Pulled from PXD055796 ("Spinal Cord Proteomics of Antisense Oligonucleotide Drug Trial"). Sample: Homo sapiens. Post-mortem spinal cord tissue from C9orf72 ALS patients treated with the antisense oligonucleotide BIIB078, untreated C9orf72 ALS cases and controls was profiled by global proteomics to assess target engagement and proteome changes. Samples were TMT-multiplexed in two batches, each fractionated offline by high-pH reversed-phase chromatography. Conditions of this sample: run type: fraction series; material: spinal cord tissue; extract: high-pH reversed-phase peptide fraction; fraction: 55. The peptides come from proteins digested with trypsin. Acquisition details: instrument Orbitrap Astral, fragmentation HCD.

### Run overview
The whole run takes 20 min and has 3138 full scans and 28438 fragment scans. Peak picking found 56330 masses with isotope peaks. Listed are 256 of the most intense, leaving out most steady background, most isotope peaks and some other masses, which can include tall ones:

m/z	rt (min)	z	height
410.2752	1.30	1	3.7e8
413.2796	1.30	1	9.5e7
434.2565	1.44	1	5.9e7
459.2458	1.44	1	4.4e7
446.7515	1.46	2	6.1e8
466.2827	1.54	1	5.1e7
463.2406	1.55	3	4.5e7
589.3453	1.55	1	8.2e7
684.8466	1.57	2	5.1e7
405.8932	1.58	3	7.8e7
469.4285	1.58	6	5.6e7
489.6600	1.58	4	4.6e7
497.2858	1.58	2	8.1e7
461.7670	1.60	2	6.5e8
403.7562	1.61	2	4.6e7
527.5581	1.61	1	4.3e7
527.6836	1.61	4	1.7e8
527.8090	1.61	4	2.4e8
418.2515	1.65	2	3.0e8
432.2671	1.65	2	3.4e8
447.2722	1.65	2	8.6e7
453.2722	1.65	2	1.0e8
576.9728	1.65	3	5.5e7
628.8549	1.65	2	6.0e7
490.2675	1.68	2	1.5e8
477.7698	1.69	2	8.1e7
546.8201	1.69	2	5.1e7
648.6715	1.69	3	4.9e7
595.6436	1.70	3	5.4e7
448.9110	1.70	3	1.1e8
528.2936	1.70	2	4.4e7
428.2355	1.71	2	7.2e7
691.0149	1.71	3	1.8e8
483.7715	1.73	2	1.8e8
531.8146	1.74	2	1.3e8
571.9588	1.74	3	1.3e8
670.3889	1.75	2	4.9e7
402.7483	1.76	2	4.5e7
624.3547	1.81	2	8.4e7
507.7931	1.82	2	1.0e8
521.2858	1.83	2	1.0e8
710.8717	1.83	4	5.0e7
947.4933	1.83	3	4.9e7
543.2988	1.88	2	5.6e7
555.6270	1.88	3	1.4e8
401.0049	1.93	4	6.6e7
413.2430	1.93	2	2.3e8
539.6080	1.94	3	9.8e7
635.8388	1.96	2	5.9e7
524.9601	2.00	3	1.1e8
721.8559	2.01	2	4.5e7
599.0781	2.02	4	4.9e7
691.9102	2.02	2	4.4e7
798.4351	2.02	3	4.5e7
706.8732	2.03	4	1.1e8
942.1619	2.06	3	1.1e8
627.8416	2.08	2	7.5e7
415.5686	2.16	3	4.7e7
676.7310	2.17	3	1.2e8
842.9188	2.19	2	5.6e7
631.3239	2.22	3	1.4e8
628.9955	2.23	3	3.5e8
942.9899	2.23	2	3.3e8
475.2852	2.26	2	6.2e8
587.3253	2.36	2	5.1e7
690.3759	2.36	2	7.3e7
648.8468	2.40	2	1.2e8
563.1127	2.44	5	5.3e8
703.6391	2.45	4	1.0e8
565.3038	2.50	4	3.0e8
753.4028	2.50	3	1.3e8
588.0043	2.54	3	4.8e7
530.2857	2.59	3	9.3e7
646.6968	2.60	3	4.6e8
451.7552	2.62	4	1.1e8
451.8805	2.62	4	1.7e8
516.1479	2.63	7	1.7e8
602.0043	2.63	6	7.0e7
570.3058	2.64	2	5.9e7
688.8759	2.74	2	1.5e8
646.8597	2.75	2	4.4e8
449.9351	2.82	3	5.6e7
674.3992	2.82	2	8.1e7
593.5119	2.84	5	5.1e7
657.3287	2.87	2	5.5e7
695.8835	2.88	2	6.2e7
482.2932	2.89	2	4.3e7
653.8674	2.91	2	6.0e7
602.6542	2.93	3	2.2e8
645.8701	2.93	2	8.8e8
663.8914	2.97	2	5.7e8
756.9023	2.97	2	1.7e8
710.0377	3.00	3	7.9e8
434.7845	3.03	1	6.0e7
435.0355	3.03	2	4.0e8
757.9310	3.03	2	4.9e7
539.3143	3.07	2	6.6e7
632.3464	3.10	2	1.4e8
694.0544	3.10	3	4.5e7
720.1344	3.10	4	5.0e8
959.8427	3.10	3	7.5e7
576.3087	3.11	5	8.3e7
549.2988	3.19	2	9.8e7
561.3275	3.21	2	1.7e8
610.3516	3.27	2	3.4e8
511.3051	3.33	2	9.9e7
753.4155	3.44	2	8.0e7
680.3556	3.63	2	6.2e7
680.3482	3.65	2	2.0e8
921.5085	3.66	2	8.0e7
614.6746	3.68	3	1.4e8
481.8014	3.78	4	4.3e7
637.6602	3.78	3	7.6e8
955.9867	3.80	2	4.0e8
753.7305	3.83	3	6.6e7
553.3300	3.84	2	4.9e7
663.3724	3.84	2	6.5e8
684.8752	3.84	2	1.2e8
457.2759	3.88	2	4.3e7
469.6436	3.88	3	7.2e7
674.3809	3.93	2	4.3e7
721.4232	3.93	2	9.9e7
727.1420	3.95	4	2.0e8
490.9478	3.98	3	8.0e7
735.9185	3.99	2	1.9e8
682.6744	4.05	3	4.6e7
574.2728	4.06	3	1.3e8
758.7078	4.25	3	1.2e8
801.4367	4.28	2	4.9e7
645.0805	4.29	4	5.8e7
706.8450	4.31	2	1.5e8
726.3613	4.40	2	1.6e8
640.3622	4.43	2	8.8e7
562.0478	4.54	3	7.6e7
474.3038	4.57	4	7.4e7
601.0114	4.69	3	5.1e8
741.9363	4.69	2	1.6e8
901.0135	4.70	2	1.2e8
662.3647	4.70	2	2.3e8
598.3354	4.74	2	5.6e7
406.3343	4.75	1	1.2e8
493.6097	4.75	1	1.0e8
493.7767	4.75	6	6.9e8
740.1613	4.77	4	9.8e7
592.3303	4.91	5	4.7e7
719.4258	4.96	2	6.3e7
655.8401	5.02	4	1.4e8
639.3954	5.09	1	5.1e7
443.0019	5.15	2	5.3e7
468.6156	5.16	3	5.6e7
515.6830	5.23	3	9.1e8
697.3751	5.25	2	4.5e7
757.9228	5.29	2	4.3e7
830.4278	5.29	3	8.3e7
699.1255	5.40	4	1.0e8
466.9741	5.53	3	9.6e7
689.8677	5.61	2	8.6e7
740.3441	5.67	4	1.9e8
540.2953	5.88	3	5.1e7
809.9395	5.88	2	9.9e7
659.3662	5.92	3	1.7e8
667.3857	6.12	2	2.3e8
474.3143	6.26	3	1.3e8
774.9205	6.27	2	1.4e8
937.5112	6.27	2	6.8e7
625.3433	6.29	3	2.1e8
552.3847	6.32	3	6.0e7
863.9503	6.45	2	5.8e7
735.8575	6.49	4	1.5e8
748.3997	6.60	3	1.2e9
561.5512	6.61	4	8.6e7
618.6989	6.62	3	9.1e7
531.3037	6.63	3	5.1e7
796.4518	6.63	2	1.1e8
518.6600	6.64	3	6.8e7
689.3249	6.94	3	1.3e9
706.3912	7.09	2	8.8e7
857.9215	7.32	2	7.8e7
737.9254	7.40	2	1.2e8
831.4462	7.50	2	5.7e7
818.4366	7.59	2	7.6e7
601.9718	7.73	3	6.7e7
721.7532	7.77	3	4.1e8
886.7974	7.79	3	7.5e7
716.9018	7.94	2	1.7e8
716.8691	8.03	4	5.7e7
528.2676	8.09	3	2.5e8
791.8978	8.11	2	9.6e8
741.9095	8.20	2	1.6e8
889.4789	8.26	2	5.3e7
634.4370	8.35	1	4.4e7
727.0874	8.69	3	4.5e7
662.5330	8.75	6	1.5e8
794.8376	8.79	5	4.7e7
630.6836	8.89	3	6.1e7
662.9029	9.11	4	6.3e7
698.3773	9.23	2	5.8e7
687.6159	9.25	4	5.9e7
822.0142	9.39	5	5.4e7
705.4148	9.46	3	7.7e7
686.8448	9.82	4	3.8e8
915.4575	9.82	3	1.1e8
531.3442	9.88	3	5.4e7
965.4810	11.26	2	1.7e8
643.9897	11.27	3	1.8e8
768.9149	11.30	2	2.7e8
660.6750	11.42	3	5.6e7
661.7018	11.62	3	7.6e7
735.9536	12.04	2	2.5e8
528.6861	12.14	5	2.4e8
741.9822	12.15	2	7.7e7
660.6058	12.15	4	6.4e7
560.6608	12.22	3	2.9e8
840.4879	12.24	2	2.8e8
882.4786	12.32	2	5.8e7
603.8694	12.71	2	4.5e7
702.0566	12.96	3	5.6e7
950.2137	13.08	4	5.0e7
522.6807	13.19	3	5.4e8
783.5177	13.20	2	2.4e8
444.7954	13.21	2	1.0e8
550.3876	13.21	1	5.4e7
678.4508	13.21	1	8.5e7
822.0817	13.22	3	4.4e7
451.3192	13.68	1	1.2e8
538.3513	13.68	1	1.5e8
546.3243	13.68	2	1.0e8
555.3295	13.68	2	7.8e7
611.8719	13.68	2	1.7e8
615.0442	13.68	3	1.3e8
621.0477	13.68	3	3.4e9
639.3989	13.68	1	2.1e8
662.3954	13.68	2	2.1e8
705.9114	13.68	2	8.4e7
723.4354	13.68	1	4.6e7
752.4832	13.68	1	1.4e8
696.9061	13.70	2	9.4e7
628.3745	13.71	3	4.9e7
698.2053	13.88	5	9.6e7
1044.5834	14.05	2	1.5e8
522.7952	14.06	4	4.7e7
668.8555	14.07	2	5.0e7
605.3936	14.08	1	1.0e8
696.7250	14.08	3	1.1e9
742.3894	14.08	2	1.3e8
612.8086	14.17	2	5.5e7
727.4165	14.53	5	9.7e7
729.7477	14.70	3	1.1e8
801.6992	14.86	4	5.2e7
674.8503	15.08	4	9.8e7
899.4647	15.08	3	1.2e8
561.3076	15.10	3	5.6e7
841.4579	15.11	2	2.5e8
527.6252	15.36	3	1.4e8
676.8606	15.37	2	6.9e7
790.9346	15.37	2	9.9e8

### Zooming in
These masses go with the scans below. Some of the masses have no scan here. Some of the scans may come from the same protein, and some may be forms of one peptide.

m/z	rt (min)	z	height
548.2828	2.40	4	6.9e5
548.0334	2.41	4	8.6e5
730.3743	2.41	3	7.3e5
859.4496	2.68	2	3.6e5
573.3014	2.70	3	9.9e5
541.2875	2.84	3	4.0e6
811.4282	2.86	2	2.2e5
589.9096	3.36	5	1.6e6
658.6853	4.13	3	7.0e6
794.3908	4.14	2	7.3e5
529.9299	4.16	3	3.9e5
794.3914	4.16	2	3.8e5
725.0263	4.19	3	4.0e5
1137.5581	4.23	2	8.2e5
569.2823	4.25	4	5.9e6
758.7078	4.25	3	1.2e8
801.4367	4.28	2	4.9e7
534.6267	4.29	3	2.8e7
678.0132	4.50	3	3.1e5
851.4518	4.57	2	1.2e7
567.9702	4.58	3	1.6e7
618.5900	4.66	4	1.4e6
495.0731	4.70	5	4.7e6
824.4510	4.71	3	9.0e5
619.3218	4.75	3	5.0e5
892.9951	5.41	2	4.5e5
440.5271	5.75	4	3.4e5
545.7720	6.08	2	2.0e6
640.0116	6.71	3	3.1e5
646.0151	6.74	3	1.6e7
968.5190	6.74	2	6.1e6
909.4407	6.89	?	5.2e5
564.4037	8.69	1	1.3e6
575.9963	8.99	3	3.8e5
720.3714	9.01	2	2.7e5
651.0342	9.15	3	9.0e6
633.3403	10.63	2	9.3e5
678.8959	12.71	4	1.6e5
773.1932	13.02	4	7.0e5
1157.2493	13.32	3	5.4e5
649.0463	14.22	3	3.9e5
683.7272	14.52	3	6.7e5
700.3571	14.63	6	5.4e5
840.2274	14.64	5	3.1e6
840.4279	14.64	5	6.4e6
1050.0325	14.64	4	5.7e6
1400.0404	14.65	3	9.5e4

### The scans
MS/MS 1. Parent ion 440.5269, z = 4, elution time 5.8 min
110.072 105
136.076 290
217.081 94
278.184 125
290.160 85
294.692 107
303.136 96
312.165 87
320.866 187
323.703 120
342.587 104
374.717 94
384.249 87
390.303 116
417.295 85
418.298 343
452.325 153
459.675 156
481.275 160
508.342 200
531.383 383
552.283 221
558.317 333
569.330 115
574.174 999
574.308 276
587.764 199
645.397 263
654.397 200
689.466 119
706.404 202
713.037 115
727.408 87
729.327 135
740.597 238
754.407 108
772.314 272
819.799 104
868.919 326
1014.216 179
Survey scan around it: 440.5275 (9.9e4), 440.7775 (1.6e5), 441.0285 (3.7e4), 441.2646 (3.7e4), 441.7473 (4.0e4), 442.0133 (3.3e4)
Possible sequences:
1. [+304.2071]-LLLYGLHHGK[+304.2071]	0.99
Fragment assignments: 531.383 = b2 | 418.298 = b1 | 558.317 = y7^2 | 136.076 = imm(Y) | 645.397 = y3 | 508.342 = y2 | 390.303 = a1 | 110.072 = imm(H)

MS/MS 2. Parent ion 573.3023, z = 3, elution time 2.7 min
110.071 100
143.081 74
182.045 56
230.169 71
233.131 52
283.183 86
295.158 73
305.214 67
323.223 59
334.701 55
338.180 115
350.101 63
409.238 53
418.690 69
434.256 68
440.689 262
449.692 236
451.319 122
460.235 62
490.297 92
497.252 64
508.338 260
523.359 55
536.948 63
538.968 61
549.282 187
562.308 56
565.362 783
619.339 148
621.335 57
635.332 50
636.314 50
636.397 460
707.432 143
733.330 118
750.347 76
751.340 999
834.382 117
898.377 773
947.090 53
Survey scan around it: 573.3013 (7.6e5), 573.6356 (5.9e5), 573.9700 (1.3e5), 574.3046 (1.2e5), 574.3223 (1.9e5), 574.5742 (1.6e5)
Possible sequences:
1. [+304.2071]-EDSDM[+15.9949]LAAGGK[+304.2071]	0.99
Fragment assignments: 751.340 = b4 | 565.362 = y3 | 898.377 = b5 | 636.397 = y4 | 508.338 = y2 | 549.282 = b2 | 707.432 = y5 | 451.319 = y1 | 733.330 = b4-H2O | 834.382 = b5-CH4SO | 283.183 = y3^2 | 143.081 = internal AA | 434.256 = b1 | 305.214 = cleaved tag | 350.101 = internal SDM[+15.9949] | 636.314 = b3

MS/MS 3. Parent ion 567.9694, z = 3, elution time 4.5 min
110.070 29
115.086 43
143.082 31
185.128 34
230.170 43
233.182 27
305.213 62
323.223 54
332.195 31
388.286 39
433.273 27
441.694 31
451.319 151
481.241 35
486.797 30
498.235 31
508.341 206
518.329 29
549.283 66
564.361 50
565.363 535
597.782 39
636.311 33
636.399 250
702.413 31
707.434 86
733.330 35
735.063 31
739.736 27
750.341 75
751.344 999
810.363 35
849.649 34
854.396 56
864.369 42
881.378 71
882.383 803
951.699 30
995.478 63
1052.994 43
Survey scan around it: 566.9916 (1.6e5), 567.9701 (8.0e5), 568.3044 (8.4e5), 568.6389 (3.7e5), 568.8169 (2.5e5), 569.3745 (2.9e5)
Against scan 2, this peptide measures about 16.00 Da lighter. Recurring here: scan 2's b2, b3, b4, y1, y2, y3, y4 and y5. Shifted by that mass: that scan's b5 to 882.383.
Possible sequences:
1. [+304.2071]-EDSDMLAAGGK[+304.2071]	0.99
Fragment assignments: 751.344 = b4 | 882.383 = b5 | 565.363 = y3 | 636.399 = y4 | 508.341 = y2 | 451.319 = y1 | 707.434 = y5 | 549.283 = b2 | 995.478 = b6 | 305.213 = cleaved tag | 115.086 = internal AA-CO | 864.369 = b5-H2O | 733.330 = b4-H2O | 185.128 = internal LA | 636.311 = b3 | 143.082 = internal AA

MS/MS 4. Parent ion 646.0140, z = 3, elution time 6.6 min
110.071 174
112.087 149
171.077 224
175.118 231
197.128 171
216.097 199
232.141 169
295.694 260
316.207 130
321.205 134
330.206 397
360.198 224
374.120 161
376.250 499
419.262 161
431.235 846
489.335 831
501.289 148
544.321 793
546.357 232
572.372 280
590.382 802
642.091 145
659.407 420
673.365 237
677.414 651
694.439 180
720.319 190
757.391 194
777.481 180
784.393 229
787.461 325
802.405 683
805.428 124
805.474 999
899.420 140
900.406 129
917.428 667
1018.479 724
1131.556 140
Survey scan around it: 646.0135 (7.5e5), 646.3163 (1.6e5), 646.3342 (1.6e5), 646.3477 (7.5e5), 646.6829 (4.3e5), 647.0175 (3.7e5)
Possible sequences:
1. [+304.2071]-ALTSQLTDEELAQGR	0.99
Fragment assignments: 805.474 = b5 | 431.235 = y4 | 489.335 = b2 | 590.382 = b3 | 544.321 = y5 | 1018.479 = y9 | 802.405 = y7 | 917.428 = y8 | 677.414 = b4 | 376.250 = b1 | 659.407 = b4-H2O | 787.461 = b5-H2O | 572.372 = b3-H2O | 673.365 = y6 | 175.118 = y1 | 784.393 = y7-H2O | 360.198 = y3 | 216.097 = internal SQ | 777.481 = a5 | 232.141 = y2 | 374.120 = internal DEE | 112.087 = imm(R-NH3) | 899.420 = y8-H2O | 1131.556 = y10 | 900.406 = y8-NH3

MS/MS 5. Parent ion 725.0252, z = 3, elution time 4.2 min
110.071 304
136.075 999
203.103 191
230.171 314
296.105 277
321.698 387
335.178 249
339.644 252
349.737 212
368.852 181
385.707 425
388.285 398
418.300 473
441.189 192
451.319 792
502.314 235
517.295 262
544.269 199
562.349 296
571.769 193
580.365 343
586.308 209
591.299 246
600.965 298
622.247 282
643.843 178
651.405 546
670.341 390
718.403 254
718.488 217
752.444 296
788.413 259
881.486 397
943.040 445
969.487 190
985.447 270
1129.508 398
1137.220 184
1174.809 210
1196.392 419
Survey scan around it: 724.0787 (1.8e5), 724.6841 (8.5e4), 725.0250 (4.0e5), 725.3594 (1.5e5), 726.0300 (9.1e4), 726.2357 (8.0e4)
Possible sequences:
1. [+304.2071]-PDTSTYC[+57.0215]YETAEK[+304.2071]	0.99
Fragment assignments: 136.075 = imm(Y) | 451.319 = y1 | 651.405 = y3 | 1129.508 = b7 | 881.486 = y5 | 580.365 = y2 | 752.444 = y4 | 562.349 = y2-H2O | 517.295 = b2 | 788.413 = b5-H2O | 969.487 = b6

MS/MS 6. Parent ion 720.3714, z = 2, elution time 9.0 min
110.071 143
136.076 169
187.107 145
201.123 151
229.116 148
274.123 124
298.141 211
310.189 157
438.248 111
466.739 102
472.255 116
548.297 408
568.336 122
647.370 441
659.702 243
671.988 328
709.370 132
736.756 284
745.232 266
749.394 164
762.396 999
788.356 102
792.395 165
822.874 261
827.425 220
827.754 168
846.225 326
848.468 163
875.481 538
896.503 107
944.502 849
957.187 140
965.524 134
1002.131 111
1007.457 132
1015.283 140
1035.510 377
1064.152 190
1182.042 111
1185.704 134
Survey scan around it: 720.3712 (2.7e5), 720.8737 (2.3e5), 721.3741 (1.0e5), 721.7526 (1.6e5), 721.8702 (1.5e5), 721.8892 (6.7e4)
Possible sequences:
1. [+304.2071]-QDVDLC[+57.0215]LVSS	0.99
Fragment assignments: 762.396 = b4 | 875.481 = b5 | 647.370 = b3 | 548.297 = b2 | 1035.510 = b6

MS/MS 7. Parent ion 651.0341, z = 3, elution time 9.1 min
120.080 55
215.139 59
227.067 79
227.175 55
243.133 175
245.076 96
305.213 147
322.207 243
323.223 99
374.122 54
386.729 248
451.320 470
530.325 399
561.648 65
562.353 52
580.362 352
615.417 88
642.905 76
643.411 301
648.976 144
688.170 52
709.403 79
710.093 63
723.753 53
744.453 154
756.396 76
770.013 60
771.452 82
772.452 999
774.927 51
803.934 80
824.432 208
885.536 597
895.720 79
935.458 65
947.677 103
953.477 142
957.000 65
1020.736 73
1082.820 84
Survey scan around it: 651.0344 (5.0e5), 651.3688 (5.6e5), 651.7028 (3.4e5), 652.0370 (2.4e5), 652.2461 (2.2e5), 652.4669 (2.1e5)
Possible sequences:
1. [+304.2071]-PQLELIEDEEK[+304.2071]	0.99
Fragment assignments: 772.452 = b4 | 885.536 = b5 | 451.320 = y1 | 530.325 = b2 | 580.362 = y2 | 643.411 = b3 | 824.432 = y4 | 243.133 = internal LE | 744.453 = a4 | 305.213 = cleaved tag | 953.477 = y5 | 245.076 = internal ED | 615.417 = a3 | 709.403 = y3 | 227.067 = internal ED-H2O | 935.458 = y5-H2O | 215.139 = internal LE-CO | 227.175 = internal LI | 562.353 = y2-H2O

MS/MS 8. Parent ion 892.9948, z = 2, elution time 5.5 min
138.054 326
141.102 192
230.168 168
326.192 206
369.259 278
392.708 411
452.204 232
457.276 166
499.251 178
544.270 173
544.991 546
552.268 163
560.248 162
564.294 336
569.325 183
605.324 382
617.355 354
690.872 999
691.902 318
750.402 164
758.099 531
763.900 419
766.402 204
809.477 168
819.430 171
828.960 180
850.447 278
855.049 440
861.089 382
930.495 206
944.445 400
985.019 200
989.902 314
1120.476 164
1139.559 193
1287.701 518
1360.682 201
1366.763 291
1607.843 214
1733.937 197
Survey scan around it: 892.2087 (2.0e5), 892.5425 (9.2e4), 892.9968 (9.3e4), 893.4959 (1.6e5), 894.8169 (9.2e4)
Possible sequences:
1. [+304.2071]-DGQPQVVPVEGSLR	0.60
Fragment assignments: 605.324 = b3 | 544.270 = y5-NH3

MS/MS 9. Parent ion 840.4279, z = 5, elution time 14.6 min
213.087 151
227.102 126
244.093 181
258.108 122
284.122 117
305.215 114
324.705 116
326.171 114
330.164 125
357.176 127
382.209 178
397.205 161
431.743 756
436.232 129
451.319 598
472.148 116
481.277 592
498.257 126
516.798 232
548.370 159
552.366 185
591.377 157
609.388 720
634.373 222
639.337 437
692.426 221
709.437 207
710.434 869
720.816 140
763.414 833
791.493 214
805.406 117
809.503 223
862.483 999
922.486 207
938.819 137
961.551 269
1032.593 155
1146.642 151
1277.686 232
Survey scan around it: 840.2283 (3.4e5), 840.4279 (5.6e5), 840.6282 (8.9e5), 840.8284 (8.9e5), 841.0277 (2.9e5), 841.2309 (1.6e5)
Possible sequences:
1. [+304.2071]-VTEEVVANMPEGLTPDLVQEAC[+57.0215]ESELNEVTGTK[+304.2071] as its M+1 isotope	0.90
Fragment assignments: 862.483 = b5 | 710.434 = y4 | 763.414 = b4 | 609.388 = y3 | 451.319 = y1 | 961.551 = b6 | 809.503 = y5 | 634.373 = b3 | 692.426 = y4-H2O | 791.493 = y5-H2O | 552.366 = y2 | 244.093 = internal NE | 397.205 = internal PEGL | 591.377 = y3-H2O | 1032.593 = b7 | 213.087 = internal PD | 357.176 = internal VQE | 227.102 = internal PE | 498.257 = internal PEGLT | 330.164 = internal SEL | 258.108 = internal QE | 284.122 = internal PEG | 326.171 = internal PDL | 305.215 = cleaved tag

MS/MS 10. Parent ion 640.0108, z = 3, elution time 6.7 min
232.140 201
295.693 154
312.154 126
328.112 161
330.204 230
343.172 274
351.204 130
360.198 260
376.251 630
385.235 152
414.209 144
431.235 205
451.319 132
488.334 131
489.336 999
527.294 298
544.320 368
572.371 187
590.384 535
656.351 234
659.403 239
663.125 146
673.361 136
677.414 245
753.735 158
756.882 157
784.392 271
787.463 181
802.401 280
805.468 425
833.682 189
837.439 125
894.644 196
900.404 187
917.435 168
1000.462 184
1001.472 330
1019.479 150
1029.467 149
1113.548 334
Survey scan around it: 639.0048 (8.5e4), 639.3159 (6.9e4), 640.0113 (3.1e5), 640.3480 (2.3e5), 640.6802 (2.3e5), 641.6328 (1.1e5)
Compared with scan 4, this peptide measures about 18.01 Da lighter. The peaks in common include scan 4's b5, y2, y3, y4, y5, y6, y7 and y8. Shifted by that mass: that scan's y9 to 1000.462, y10 to 1113.548.
Possible sequences:
1. [+304.2071]-ALTSQLT[-18.0106]DEELAQGR	0.90
Fragment assignments: 489.336 = b2 | 376.251 = b1 | 590.384 = b3 | 805.468 = b5 | 544.320 = y5 | 1113.548 = y10 | 527.294 = y5-NH3 | 802.401 = y7 | 343.172 = y3-NH3 | 784.392 = y7-H2O | 360.198 = y3 | 677.414 = b4 | 659.403 = b4-H2O | 431.235 = y4 | 232.140 = y2 | 572.371 = b3-H2O | 900.404 = y8-NH3 | 1000.462 = y9 | 787.463 = b5-H2O | 917.435 = y8 | 328.112 = internal T[-18.0106]DE | 414.209 = y4-NH3 | 673.361 = y6 | 312.154 = internal LT[-18.0106]D

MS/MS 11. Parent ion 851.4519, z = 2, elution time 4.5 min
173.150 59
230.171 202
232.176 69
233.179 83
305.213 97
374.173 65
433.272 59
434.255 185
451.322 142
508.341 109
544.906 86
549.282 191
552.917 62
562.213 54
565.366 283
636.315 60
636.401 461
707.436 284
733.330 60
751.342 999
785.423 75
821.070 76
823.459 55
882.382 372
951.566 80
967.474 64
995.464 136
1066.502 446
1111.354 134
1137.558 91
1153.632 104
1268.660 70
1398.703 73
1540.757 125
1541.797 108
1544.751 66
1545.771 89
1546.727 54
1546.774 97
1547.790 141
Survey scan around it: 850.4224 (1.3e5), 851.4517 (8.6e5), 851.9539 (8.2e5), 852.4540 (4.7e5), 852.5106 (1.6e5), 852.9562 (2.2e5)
Same neutral mass as scan 3, at another charge and at about the same time. Recurring here: that scan's b4, b5, b6, y1, y2, y3, y4 and y5.
Possible sequences:
1. [+304.2071]-EDSDMLAAGGK[+304.2071]	0.99
Fragment assignments: 751.342 = b4 | 636.401 = y4 | 1066.502 = b7 | 882.382 = b5 | 707.436 = y5 | 565.366 = y3 | 549.282 = b2 | 434.255 = b1 | 451.322 = y1 | 995.464 = b6 | 508.341 = y2 | 1153.632 = y9 | 305.213 = cleaved tag | 951.566 = y7 | 1268.660 = y10 | 967.474 = a6 | 733.330 = b4-H2O | 636.315 = b3

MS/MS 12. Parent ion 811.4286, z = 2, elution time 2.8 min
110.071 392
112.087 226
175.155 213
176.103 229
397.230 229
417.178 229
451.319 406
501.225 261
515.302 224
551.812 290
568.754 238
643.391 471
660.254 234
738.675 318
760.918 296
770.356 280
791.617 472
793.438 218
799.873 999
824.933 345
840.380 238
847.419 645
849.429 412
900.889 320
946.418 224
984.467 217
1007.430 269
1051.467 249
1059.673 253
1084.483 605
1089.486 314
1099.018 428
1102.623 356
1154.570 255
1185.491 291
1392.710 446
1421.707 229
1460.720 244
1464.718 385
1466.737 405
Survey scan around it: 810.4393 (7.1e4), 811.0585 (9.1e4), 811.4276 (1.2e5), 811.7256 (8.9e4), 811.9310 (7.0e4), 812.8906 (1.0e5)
Possible sequences:
1. [+304.2071]-YLGHVEVEESR	0.90
Fragment assignments: 847.419 = y7 | 110.071 = imm(H) | 1102.623 = b7 | 551.812 = b7^2 | 1154.570 = y10 | 112.087 = imm(R-NH3) | 984.467 = y8

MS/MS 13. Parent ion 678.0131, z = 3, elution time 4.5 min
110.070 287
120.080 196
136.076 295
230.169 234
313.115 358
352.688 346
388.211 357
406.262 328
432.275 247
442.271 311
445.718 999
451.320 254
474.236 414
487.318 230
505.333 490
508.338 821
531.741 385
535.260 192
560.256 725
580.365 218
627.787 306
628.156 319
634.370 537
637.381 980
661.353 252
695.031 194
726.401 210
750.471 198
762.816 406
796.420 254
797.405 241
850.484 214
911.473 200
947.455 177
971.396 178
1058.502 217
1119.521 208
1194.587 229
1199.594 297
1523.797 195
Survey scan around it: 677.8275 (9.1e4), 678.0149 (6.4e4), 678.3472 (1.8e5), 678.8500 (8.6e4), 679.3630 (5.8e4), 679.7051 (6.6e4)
Possible sequences:
1. [+42.0106]-MSGFSPELIDYLEGK[+304.2071]	0.80
Fragment assignments: 637.381 = y3 | 508.338 = y2 | 136.076 = imm(Y) | 451.320 = y1 | 1119.521 = b10 | 750.471 = y4 | 120.080 = imm(F)

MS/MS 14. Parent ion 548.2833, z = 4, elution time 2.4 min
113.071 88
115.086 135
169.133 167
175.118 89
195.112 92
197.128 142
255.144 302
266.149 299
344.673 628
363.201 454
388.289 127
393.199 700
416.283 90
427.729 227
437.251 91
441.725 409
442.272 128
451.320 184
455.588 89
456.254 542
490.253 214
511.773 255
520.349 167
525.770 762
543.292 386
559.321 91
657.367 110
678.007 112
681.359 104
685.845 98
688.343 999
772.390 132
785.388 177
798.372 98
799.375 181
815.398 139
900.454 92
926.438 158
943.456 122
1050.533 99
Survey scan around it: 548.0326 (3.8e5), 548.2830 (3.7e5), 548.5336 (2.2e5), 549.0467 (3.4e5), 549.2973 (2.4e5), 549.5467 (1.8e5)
Possible sequences:
1. [+304.2071]-HMDPPPAPVQ[+0.9840]DRSPSPR as its M+1 isotope	0.90
Fragment assignments: 688.343 = b3 | 525.770 = b7^2 | 393.199 = b4^2 | 344.673 = b3^2 | 456.254 = y4 | 363.201 = internal PPPA | 441.725 = b5^2 | 543.292 = y5 | 255.144 = y2-NH3 | 266.149 = internal PPA | 490.253 = b6^2 | 785.388 = b4 | 169.133 = internal PV-CO | 926.438 = y8-NH3 | 197.128 = internal PV | 815.398 = b12-NH3^2 | 442.272 = b1 | 943.456 = y8 | 1050.533 = b7 | 195.112 = internal PP | 559.321 = internal PPPAPV | 175.118 = y1

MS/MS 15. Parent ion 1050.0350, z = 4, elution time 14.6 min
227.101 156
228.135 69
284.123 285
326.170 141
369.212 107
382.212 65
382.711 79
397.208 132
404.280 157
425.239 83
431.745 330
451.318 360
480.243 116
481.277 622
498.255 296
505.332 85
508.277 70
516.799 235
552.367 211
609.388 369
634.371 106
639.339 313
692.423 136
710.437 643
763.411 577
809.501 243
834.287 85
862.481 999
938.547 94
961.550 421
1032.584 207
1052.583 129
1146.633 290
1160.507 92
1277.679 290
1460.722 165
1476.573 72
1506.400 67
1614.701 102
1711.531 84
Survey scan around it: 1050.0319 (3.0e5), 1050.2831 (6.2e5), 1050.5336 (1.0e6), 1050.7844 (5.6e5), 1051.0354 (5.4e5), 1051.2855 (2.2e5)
Possible sequences:
1. [+304.2071]-VTEEVVANMPEGLTPDLVQEAC[+57.0215]ESELNEVTGTK[+304.2071]	0.99
Fragment assignments: 862.481 = b5 | 710.437 = y4 | 763.411 = b4 | 961.550 = b6 | 609.388 = y3 | 451.318 = y1 | 639.339 = y9-NH3^2 | 498.255 = internal PEGLT | 1277.679 = b9 | 1146.633 = b8 | 284.123 = internal PEG | 809.501 = y5 | 552.367 = y2 | 1032.584 = b7 | 1460.722 = y24^2 | 404.280 = b1 | 227.101 = internal PE | 326.170 = internal PDL | 692.423 = y4-H2O | 397.208 = internal PEGL | 1052.583 = y7 | 369.212 = internal GLTP | 634.371 = b3 | 938.547 = y6 | 505.332 = b2 | 425.239 = internal PDLV | 228.135 = internal VQ

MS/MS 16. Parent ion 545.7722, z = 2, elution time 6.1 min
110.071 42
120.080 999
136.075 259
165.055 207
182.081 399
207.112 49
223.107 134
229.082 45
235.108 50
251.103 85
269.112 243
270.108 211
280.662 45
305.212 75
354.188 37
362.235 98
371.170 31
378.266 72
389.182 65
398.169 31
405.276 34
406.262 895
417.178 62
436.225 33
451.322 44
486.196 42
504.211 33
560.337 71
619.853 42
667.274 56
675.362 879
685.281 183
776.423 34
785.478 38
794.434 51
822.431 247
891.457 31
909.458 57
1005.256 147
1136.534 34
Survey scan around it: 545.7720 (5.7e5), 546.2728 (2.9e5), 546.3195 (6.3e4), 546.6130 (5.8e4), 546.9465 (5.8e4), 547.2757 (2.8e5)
Possible sequences:
1. [+304.2071]-TPGDFSY	0.98
Fragment assignments: 120.080 = imm(F) | 406.262 = b1 | 675.362 = b4 | 182.081 = y1 | 136.075 = imm(Y) | 822.431 = b5 | 269.112 = y2 | 270.108 = internal PGD | 685.281 = y6 | 251.103 = y2-H2O | 305.212 = cleaved tag | 378.266 = a1 | 560.337 = b3 | 417.178 = internal PGDF | 909.458 = b6 | 667.274 = y6-H2O | 794.434 = a5 | 235.108 = internal FS | 207.112 = internal FS-CO | 504.211 = internal PGDFS | 891.457 = b6-H2O | 398.169 = y3-H2O

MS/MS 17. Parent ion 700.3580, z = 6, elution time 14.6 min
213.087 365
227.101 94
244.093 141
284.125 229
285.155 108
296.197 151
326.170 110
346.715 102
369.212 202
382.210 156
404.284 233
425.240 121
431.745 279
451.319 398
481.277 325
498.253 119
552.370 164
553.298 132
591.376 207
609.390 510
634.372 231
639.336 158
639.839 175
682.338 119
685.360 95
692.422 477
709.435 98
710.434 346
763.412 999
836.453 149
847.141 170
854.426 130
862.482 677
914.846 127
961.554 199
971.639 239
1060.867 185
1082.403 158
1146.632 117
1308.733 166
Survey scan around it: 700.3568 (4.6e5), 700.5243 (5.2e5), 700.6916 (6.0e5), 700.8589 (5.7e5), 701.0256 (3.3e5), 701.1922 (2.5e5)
The same neutral mass as scan 15, in a different charge state and at about the same time. Recurring here: that scan's b4, b5, b6, b8, y1, y2, y3 and y4.
Possible sequences:
1. [+304.2071]-VTEEVVANMPEGLTPDLVQEAC[+57.0215]ESELNEVTGTK[+304.2071]	0.90
Fragment assignments: 763.412 = b4 | 862.482 = b5 | 609.390 = y3 | 692.422 = y4-H2O | 451.319 = y1 | 213.087 = internal PD | 710.434 = y4 | 404.284 = b1 | 634.372 = b3 | 284.125 = internal PEG | 591.376 = y3-H2O | 369.212 = internal GLTP | 961.554 = b6 | 552.370 = y2 | 296.197 = y3-H2O^2 | 244.093 = internal NE | 553.298 = internal PDLVQ | 425.240 = internal PDLV | 682.338 = internal PDLVQE | 498.253 = internal PEGLT | 1146.632 = b8 | 326.170 = internal PDL | 285.155 = internal VAN | 346.715 = y4-H2O^2 | 227.101 = internal PE

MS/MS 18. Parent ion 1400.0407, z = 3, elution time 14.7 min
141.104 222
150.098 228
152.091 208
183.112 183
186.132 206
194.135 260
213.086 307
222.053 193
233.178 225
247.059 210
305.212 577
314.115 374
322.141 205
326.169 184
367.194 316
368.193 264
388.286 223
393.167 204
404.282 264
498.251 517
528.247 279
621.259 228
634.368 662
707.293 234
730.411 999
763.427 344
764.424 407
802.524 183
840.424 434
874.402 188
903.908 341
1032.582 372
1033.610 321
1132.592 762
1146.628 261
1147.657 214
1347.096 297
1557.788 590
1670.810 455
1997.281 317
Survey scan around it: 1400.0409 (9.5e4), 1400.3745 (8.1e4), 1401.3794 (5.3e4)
Possible sequences:
1. [+304.2071]-VTEEVVANMPEGLTPDLVQEAC[+57.0215]ESELNEVTGTK[+304.2071] as its M+1 isotope	0.60
Fragment assignments: 634.368 = b3 | 305.212 = cleaved tag | 1670.810 = y12 | 1032.582 = b7 | 404.282 = b1 | 1146.628 = b8 | 1147.657 = y8-H2O

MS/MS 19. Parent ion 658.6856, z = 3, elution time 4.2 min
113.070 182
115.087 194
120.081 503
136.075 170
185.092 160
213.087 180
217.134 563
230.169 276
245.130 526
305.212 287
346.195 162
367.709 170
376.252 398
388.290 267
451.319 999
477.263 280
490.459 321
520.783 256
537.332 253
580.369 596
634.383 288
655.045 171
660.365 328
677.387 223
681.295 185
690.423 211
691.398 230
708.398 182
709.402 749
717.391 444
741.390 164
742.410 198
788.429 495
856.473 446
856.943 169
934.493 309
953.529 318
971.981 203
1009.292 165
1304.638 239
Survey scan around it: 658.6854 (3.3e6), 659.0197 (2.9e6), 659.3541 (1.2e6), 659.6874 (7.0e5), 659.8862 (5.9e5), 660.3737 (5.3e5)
Possible sequences:
1. [+304.2071]-ASGR[+0.9840]GAESPFEEK[+304.2071]	0.80
Fragment assignments: 451.319 = y1 | 709.402 = y3 | 580.369 = y2 | 217.134 = internal PF-CO | 245.130 = internal PF | 120.081 = imm(F) | 788.429 = b6-NH3 | 856.473 = y4 | 717.391 = b5-NH3 | 376.252 = b1 | 660.365 = b4-NH3 | 953.529 = y5 | 934.493 = b7 | 305.212 = cleaved tag | 477.263 = y5^2 | 520.783 = y6^2 | 691.398 = y3-H2O | 677.387 = b4 | 367.709 = b5^2 | 346.195 = y3-H2O^2 | 185.092 = internal SP

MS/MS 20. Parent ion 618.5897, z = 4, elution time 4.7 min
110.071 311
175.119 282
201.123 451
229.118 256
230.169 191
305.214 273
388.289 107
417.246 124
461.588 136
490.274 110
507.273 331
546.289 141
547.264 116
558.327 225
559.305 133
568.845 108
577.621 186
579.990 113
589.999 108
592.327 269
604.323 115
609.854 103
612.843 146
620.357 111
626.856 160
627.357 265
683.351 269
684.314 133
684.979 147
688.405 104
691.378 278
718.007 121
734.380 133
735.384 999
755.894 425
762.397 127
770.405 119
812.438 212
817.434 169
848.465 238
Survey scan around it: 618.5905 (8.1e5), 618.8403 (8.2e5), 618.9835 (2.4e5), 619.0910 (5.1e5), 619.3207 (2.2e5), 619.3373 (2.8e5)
Possible sequences:
1. [+304.2071]-SDIDLLEEHK[+304.2071]HEIER	0.99
Fragment assignments: 735.384 = b4 | 201.123 = internal DI-CO | 755.894 = y9^2 | 507.273 = b2 | 110.071 = imm(H) | 175.119 = y1 | 691.378 = y8^2 | 305.214 = cleaved tag | 683.351 = y5 | 229.118 = internal DI | 848.465 = b5 | 558.327 = y6^2 | 812.438 = y10^2 | 626.856 = y7^2 | 546.289 = y4 | 417.246 = y3 | 620.357 = b3

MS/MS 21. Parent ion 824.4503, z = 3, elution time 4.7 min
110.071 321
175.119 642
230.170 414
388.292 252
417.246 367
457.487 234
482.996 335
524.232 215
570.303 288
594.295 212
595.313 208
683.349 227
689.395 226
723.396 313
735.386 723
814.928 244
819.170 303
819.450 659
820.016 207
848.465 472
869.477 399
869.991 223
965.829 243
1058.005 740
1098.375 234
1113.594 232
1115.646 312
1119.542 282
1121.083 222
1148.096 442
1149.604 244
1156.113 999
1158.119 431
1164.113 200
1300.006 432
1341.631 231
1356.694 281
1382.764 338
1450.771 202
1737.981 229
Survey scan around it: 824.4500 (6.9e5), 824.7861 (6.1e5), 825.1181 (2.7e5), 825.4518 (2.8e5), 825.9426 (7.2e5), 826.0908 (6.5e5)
Same neutral mass as scan 20, at another charge and at about the same time. Recurring here: scan 20's b4, b5, y1, y3 and y5.
Possible sequences:
1. [+304.2071]-SDIDLLEEHK[+304.2071]HEIER	0.90
Fragment assignments: 735.386 = b4 | 175.119 = y1 | 848.465 = b5 | 417.246 = y3 | 110.071 = imm(H) | 1115.646 = y6 | 1356.694 = b9 | 683.349 = y5

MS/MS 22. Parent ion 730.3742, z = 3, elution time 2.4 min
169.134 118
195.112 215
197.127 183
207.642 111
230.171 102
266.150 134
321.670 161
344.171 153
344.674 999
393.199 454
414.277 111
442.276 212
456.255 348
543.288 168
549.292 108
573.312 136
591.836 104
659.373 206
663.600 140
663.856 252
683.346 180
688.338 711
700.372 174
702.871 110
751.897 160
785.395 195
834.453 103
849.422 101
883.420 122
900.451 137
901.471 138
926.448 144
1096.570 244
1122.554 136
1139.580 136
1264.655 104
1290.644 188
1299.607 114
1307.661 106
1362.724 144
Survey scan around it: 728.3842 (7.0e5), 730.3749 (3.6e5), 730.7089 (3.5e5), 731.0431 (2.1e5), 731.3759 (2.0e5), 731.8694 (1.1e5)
Possible sequences:
1. [+304.2071]-HMDPPPAPVQDR[+0.9840]SPSPR	0.90
Fragment assignments: 344.674 = b3^2 | 688.338 = b3 | 393.199 = b4^2 | 456.255 = y4 | 195.112 = internal PP | 442.276 = b1 | 785.395 = b4 | 1290.644 = y12-NH3 | 197.127 = internal PV | 683.346 = y6-NH3 | 700.372 = y6 | 543.288 = y5 | 1122.554 = y10-NH3 | 573.312 = b2 | 1139.580 = y10 | 266.150 = internal PPA | 169.134 = internal PV-CO | 414.277 = a1 | 702.871 = y13^2 | 1307.661 = y12

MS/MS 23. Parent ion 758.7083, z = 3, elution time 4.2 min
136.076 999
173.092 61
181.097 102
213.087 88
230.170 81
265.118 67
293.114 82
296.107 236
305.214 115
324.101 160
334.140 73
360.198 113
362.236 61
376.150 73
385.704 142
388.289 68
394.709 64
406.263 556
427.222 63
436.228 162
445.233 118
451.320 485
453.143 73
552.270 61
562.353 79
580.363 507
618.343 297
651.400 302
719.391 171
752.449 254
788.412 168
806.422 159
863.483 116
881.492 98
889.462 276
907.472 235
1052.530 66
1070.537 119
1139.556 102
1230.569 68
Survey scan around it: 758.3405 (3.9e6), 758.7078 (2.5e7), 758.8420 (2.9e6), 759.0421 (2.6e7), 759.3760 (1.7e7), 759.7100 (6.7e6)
Against scan 5, the neutral mass is about 101.05 Da heavier. The peaks in common include that scan's y1, y2, y3, y4 and y5. Moved by the same mass: that scan's b2 to 618.343 (b3 here), b6 to 1070.537 (b7 here), b7 to 1230.569 (b8 here).
Possible sequences:
1. [+304.2071]-TPDTSTYC[+57.0215]YETAEK[+304.2071]	0.99
Fragment assignments: 136.076 = imm(Y) | 406.263 = b1 | 580.363 = y2 | 451.320 = y1 | 651.400 = y3 | 618.343 = b3 | 889.462 = b6-H2O | 752.449 = y4 | 296.107 = internal YC[+57.0215]-CO | 907.472 = b6 | 719.391 = b4 | 788.412 = b5-H2O | 324.101 = internal YC[+57.0215] | 806.422 = b5 | 1070.537 = b7 | 863.483 = y5-H2O | 305.214 = cleaved tag | 881.492 = y5 | 213.087 = internal PD | 293.114 = internal YE | 562.353 = y2-H2O | 453.143 = internal C[+57.0215]YE | 1230.569 = b8 | 265.118 = internal TY | 1052.530 = b7-H2O | 173.092 = internal TA

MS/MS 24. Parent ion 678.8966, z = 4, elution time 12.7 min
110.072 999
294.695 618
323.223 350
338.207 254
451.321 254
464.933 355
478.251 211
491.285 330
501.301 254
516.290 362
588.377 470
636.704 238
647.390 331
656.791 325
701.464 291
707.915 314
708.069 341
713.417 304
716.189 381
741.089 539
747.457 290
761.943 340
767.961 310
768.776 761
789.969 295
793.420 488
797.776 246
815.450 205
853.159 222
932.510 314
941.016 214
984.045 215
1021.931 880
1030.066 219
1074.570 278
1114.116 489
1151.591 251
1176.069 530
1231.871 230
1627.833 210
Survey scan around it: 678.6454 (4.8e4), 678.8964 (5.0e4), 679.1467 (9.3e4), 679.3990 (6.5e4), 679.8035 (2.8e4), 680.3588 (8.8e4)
Possible sequences:
1. [+304.2071]-WWGLQNK[+304.2071]VENFIHK[+304.2071] as its M+1 isotope	0.55
Fragment assignments: 110.072 = imm(H) | 294.695 = y2^2 | 741.089 = y13^3 | 588.377 = y2 | 491.285 = b1 | 932.510 = b10^2 | 701.464 = y3 | 1074.570 = y6-NH3 | 451.321 = y1

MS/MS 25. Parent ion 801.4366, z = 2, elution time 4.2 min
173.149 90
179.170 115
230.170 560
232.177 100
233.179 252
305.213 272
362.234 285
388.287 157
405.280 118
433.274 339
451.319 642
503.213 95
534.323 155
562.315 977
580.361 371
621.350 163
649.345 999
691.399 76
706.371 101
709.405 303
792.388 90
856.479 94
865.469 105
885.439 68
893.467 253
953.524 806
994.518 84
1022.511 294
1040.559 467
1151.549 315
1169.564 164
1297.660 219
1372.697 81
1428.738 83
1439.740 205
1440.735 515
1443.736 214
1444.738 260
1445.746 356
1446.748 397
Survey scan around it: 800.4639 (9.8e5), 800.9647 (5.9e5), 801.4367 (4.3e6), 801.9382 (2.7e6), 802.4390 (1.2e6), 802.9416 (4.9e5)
Possible sequences:
1. [+304.2071]-GAESPFEEK[+304.2071]	0.99
Fragment assignments: 649.345 = b4 | 562.315 = b3 | 953.524 = y5 | 451.319 = y1 | 1040.559 = y6 | 580.361 = y2 | 433.274 = b2 | 1151.549 = b8 | 709.405 = y3 | 1022.511 = b7 | 362.234 = b1 | 305.213 = cleaved tag | 893.467 = b6 | 621.350 = a4 | 534.323 = a3 | 405.280 = a2 | 865.469 = a6 | 503.213 = internal PFEE | 856.479 = y4 | 994.518 = a7 | 691.399 = y3-H2O

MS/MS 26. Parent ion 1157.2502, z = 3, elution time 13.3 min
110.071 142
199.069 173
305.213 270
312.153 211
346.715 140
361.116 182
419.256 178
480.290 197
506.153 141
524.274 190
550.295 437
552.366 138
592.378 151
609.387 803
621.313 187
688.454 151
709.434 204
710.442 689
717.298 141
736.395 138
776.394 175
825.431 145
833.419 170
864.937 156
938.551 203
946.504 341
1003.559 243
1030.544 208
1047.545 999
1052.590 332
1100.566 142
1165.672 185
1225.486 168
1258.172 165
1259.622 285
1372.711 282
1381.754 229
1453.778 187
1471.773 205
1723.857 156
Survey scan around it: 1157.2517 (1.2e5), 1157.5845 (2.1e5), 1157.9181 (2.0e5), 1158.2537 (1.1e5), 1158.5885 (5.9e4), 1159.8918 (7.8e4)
Compared with scan 17, this peptide measures about 727.38 Da lighter. Shared peaks include scan 17's y2, y3 and y4. Moved by the same mass: that scan's b8 to 419.256 (b1 here).
Possible sequences:
1. [+304.2071]-NMPEGLTPDLVQEAC[+57.0215]ESELNEVTGTK[+304.2071]	0.99
Fragment assignments: 1047.545 = b7 | 609.387 = y3 | 710.442 = y4 | 550.295 = b2 | 946.504 = b6 | 1052.590 = y7 | 1259.622 = b9 | 1372.711 = b10 | 305.213 = cleaved tag | 1381.754 = y10 | 1471.773 = b11 | 938.551 = y6 | 1453.778 = b11-H2O | 1165.672 = y8 | 361.116 = internal EAC[+57.0215] | 419.256 = b1 | 776.394 = b4 | 833.419 = b5 | 1723.857 = y13-H2O | 506.153 = internal C[+57.0215]ESE | 346.715 = y4-H2O^2 | 552.366 = y2

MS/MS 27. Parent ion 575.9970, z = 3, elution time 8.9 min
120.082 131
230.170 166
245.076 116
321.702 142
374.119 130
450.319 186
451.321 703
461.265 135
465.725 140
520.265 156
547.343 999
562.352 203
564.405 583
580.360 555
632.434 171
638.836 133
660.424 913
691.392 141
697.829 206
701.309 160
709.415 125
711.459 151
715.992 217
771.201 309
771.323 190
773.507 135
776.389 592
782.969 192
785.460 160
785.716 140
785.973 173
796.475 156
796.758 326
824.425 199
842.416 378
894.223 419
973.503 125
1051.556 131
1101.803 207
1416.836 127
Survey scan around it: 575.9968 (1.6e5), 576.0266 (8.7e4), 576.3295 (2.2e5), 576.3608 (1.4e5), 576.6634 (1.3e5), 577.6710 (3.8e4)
Compared with scan 7, this peptide measures about 225.11 Da lighter. The peaks in common include scan 7's y1, y2, y3 and y4. Moved by the same mass: that scan's b4 to 547.343 (b2 here), b5 to 660.424 (b3 here).
Possible sequences:
1. [+304.2071]-LELIEDEEK[+304.2071]	0.99
Fragment assignments: 547.343 = b2 | 660.424 = b3 | 451.321 = y1 | 580.360 = y2 | 562.352 = y2-H2O | 824.425 = y4 | 632.434 = a3 | 691.392 = y3-H2O | 773.507 = b4 | 374.119 = internal EDE | 709.415 = y3

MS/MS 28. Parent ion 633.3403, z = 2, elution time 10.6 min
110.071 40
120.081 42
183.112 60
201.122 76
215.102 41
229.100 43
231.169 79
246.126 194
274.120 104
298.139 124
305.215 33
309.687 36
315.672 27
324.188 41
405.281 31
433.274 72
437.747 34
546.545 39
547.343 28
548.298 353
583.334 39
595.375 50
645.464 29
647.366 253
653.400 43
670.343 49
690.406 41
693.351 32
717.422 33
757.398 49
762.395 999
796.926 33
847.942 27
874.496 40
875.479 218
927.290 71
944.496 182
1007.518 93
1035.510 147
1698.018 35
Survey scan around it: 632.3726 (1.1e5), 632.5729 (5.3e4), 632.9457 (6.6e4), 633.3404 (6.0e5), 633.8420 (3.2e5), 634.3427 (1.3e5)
Relative to scan 6, the neutral mass is about 174.06 Da lighter. Shared peaks include scan 6's b2, b3, b4, b5 and b6.
Possible sequences:
1. [+304.2071]-QDVDLC[+57.0215]LV	0.99
Fragment assignments: 762.395 = b4 | 548.298 = b2 | 647.366 = b3 | 875.479 = b5 | 246.126 = internal LC[+57.0215]-CO | 1035.510 = b6 | 274.120 = internal LC[+57.0215] | 1007.518 = a6 | 231.169 = y2 | 433.274 = b1 | 215.102 = internal DV | 305.215 = cleaved tag | 405.281 = a1

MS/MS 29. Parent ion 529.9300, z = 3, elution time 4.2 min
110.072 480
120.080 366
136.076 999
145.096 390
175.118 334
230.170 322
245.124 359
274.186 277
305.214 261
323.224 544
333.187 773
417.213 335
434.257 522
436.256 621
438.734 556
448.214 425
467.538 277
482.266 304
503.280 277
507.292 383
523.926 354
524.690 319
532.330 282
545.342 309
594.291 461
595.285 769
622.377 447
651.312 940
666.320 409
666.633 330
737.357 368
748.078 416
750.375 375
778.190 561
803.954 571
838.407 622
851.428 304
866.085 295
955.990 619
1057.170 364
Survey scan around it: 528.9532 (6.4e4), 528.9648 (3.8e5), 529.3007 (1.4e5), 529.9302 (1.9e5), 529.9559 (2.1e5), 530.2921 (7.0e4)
Possible sequences:
1. [+304.2071]-EC[+57.0215]GVTAAFDASR	0.99
Fragment assignments: 651.312 = b3 | 333.187 = y3 | 595.285 = y5 | 838.407 = y8 | 434.257 = b1 | 594.291 = b2 | 448.214 = y4 | 666.320 = y6 | 750.375 = b4 | 737.357 = y7 | 120.080 = imm(F) | 245.124 = y2-NH3 | 523.926 = precursor-H2O^3 | 175.118 = y1 | 851.428 = b5 | 305.214 = cleaved tag

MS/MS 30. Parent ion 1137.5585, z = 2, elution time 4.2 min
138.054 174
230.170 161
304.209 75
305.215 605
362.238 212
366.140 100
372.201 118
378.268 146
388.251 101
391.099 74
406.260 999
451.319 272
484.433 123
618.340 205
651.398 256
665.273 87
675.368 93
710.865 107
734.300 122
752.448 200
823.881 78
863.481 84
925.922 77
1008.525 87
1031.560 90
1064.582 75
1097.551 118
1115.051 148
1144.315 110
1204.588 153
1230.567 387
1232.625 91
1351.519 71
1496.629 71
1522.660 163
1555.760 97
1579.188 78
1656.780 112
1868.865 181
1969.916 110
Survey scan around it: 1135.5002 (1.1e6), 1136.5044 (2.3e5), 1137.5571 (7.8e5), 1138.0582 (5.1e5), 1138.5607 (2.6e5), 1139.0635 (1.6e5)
Same neutral mass as scan 23, in a different charge state and at about the same time. Recurring here: that scan's b1, b3, b8, y1, y3 and y4.
Possible sequences:
1. [+304.2071]-TPDTSTYC[+57.0215]YETAEK[+304.2071]	0.99
Fragment assignments: 406.260 = b1 | 305.215 = cleaved tag | 1230.567 = b8 | 451.319 = y1 | 651.398 = y3 | 618.340 = b3 | 752.448 = y4 | 1868.865 = y13 | 1522.660 = b10 | 1204.588 = y7 | 378.268 = a1 | 1656.780 = y11 | 665.273 = internal PDTSTY | 863.481 = y5-H2O | 925.922 = y13-H2O^2

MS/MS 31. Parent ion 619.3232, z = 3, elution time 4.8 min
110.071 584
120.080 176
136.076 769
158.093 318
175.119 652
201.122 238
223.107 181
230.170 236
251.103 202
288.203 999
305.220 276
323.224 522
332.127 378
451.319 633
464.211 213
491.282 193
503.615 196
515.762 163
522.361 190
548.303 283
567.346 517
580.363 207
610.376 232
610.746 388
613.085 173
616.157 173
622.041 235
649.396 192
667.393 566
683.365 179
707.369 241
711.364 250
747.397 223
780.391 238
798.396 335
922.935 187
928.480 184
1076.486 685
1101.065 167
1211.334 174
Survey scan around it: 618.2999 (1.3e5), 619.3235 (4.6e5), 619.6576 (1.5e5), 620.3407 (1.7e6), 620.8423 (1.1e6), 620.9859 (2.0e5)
Possible sequences:
1. [+304.2071]-EGGYSYDISEK[+304.2071]	0.99
Fragment assignments: 136.076 = imm(Y) | 1076.486 = b7 | 451.319 = y1 | 667.393 = y3 | 798.396 = b5 | 548.303 = b3 | 711.364 = b4 | 780.391 = b5-H2O | 580.363 = y2 | 491.282 = b2 | 928.480 = precursor^2 | 683.365 = a4

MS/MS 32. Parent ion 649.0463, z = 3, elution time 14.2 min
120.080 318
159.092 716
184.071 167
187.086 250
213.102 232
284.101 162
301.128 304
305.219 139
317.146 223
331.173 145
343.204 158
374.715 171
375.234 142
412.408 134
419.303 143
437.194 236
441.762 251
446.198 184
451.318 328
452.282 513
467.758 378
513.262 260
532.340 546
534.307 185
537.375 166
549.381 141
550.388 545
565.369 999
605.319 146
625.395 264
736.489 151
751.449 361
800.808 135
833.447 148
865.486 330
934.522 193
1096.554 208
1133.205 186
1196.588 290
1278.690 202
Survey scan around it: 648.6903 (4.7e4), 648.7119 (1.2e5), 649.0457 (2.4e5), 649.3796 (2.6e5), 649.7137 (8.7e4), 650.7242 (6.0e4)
Possible sequences:
1. [+304.2071]-FLWNC[+57.0215]ALSVVK[+304.2071]	0.99
Fragment assignments: 565.369 = b2 | 159.092 = imm(W) | 550.388 = y2 | 452.282 = b1 | 751.449 = b3 | 865.486 = b4 | 451.318 = y1 | 120.080 = imm(F) | 301.128 = internal WN | 1096.554 = b6 | 537.375 = a2 | 736.489 = y4

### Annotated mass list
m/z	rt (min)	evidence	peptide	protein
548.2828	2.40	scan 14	[+304.2071]-HMDPPPAPVQ[+0.9840]DRSPSPR as its M+1 isotope	MAP1B
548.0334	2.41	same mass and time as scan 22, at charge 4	[+304.2071]-HMDPPPAPVQDR[+0.9840]SPSPR	MAP1B
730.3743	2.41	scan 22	[+304.2071]-HMDPPPAPVQDR[+0.9840]SPSPR	MAP1B
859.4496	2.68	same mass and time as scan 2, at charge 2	[+304.2071]-EDSDM[+15.9949]LAAGGK[+304.2071]	RTN4
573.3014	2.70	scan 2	[+304.2071]-EDSDM[+15.9949]LAAGGK[+304.2071]	RTN4
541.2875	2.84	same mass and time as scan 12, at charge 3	[+304.2071]-YLGHVEVEESR	NUMBL
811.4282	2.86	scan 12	[+304.2071]-YLGHVEVEESR	NUMBL
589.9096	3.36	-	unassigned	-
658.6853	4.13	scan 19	[+304.2071]-ASGR[+0.9840]GAESPFEEK[+304.2071] (uncertain)	MAP1B, if the peptide is right
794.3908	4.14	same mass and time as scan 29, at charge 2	[+304.2071]-EC[+57.0215]GVTAAFDASR	NUMBL
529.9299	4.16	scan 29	[+304.2071]-EC[+57.0215]GVTAAFDASR	NUMBL
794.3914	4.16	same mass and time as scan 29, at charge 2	[+304.2071]-EC[+57.0215]GVTAAFDASR	NUMBL
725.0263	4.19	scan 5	[+304.2071]-PDTSTYC[+57.0215]YETAEK[+304.2071]	MAP1B
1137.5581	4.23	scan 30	[+304.2071]-TPDTSTYC[+57.0215]YETAEK[+304.2071]	MAP1B
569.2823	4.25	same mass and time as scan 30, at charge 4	[+304.2071]-TPDTSTYC[+57.0215]YETAEK[+304.2071]	MAP1B
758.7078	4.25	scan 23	[+304.2071]-TPDTSTYC[+57.0215]YETAEK[+304.2071]	MAP1B
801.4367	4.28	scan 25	[+304.2071]-GAESPFEEK[+304.2071]	MAP1B
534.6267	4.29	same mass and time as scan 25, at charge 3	[+304.2071]-GAESPFEEK[+304.2071]	MAP1B
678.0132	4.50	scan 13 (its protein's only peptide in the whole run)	[+42.0106]-MSGFSPELIDYLEGK[+304.2071] (uncertain)	GTF3C3, if the peptide is right (rests on one peptide)
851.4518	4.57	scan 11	[+304.2071]-EDSDMLAAGGK[+304.2071]	RTN4
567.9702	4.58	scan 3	[+304.2071]-EDSDMLAAGGK[+304.2071]	RTN4
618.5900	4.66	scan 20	[+304.2071]-SDIDLLEEHK[+304.2071]HEIER	DAAM2
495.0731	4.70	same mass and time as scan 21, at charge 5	[+304.2071]-SDIDLLEEHK[+304.2071]HEIER	DAAM2
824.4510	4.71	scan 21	[+304.2071]-SDIDLLEEHK[+304.2071]HEIER	DAAM2
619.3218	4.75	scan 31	[+304.2071]-EGGYSYDISEK[+304.2071]	MAP1B
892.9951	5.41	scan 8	[+304.2071]-DGQPQVVPVEGSLR (uncertain)	TNXB, if the peptide is right
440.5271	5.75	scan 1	[+304.2071]-LLLYGLHHGK[+304.2071]	TNXB
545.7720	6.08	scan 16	[+304.2071]-TPGDFSY	MAP1B
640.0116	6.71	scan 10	[+304.2071]-ALTSQLT[-18.0106]DEELAQGR	ME2
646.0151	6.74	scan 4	[+304.2071]-ALTSQLTDEELAQGR	ME2
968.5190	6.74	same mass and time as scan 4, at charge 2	[+304.2071]-ALTSQLTDEELAQGR	ME2
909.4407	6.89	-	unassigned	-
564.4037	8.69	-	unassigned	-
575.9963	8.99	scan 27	[+304.2071]-LELIEDEEK[+304.2071]	MAP1B
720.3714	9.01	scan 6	[+304.2071]-QDVDLC[+57.0215]LVSS	MAP1B
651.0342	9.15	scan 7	[+304.2071]-PQLELIEDEEK[+304.2071]	MAP1B
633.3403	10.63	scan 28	[+304.2071]-QDVDLC[+57.0215]LV	MAP1B
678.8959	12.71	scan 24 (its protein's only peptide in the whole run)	[+304.2071]-WWGLQNK[+304.2071]VENFIHK[+304.2071] as its M+1 isotope (uncertain)	PITPNA, if the peptide is right (rests on one peptide)
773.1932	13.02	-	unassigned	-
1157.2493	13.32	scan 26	[+304.2071]-NMPEGLTPDLVQEAC[+57.0215]ESELNEVTGTK[+304.2071]	RTN4
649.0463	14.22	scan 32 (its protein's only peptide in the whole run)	[+304.2071]-FLWNC[+57.0215]ALSVVK[+304.2071]	ABCA1 (rests on one peptide)
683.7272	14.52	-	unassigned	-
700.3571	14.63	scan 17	[+304.2071]-VTEEVVANMPEGLTPDLVQEAC[+57.0215]ESELNEVTGTK[+304.2071]	RTN4
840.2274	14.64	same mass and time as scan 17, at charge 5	[+304.2071]-VTEEVVANMPEGLTPDLVQEAC[+57.0215]ESELNEVTGTK[+304.2071]	RTN4
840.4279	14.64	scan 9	[+304.2071]-VTEEVVANMPEGLTPDLVQEAC[+57.0215]ESELNEVTGTK[+304.2071] as its M+1 isotope	RTN4
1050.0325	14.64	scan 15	[+304.2071]-VTEEVVANMPEGLTPDLVQEAC[+57.0215]ESELNEVTGTK[+304.2071]	RTN4
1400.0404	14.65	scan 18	[+304.2071]-VTEEVVANMPEGLTPDLVQEAC[+57.0215]ESELNEVTGTK[+304.2071] as its M+1 isotope (uncertain)	RTN4, if the peptide is right

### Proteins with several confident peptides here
- Scans 2, 3, 9, 11, 15, 17 and 26: 3 peptides of Reticulon-4 (RTN4, Q9NQC3). These scans cover residues 401-411 and 538-570 of its 1192 residues. Scan 18 may belong here too.
- Scans 5, 6, 7, 14, 16, 22, 23, 25, 27, 28, 30 and 31: 10 peptides of Microtubule-associated protein 1B (MAP1B, P46821). These scans cover residues 856-866, 1424-1432, 1864-1870, 1952-1962, 2034-2047, 2078-2087 and 2197-2213 of its 2468 residues. Scan 19 may belong here too.
- Scans 12 and 29: 2 peptides of Numb-like protein (NUMBL, Q9Y6R0). These scans cover residues 84-94 and 205-216 of its 609 residues.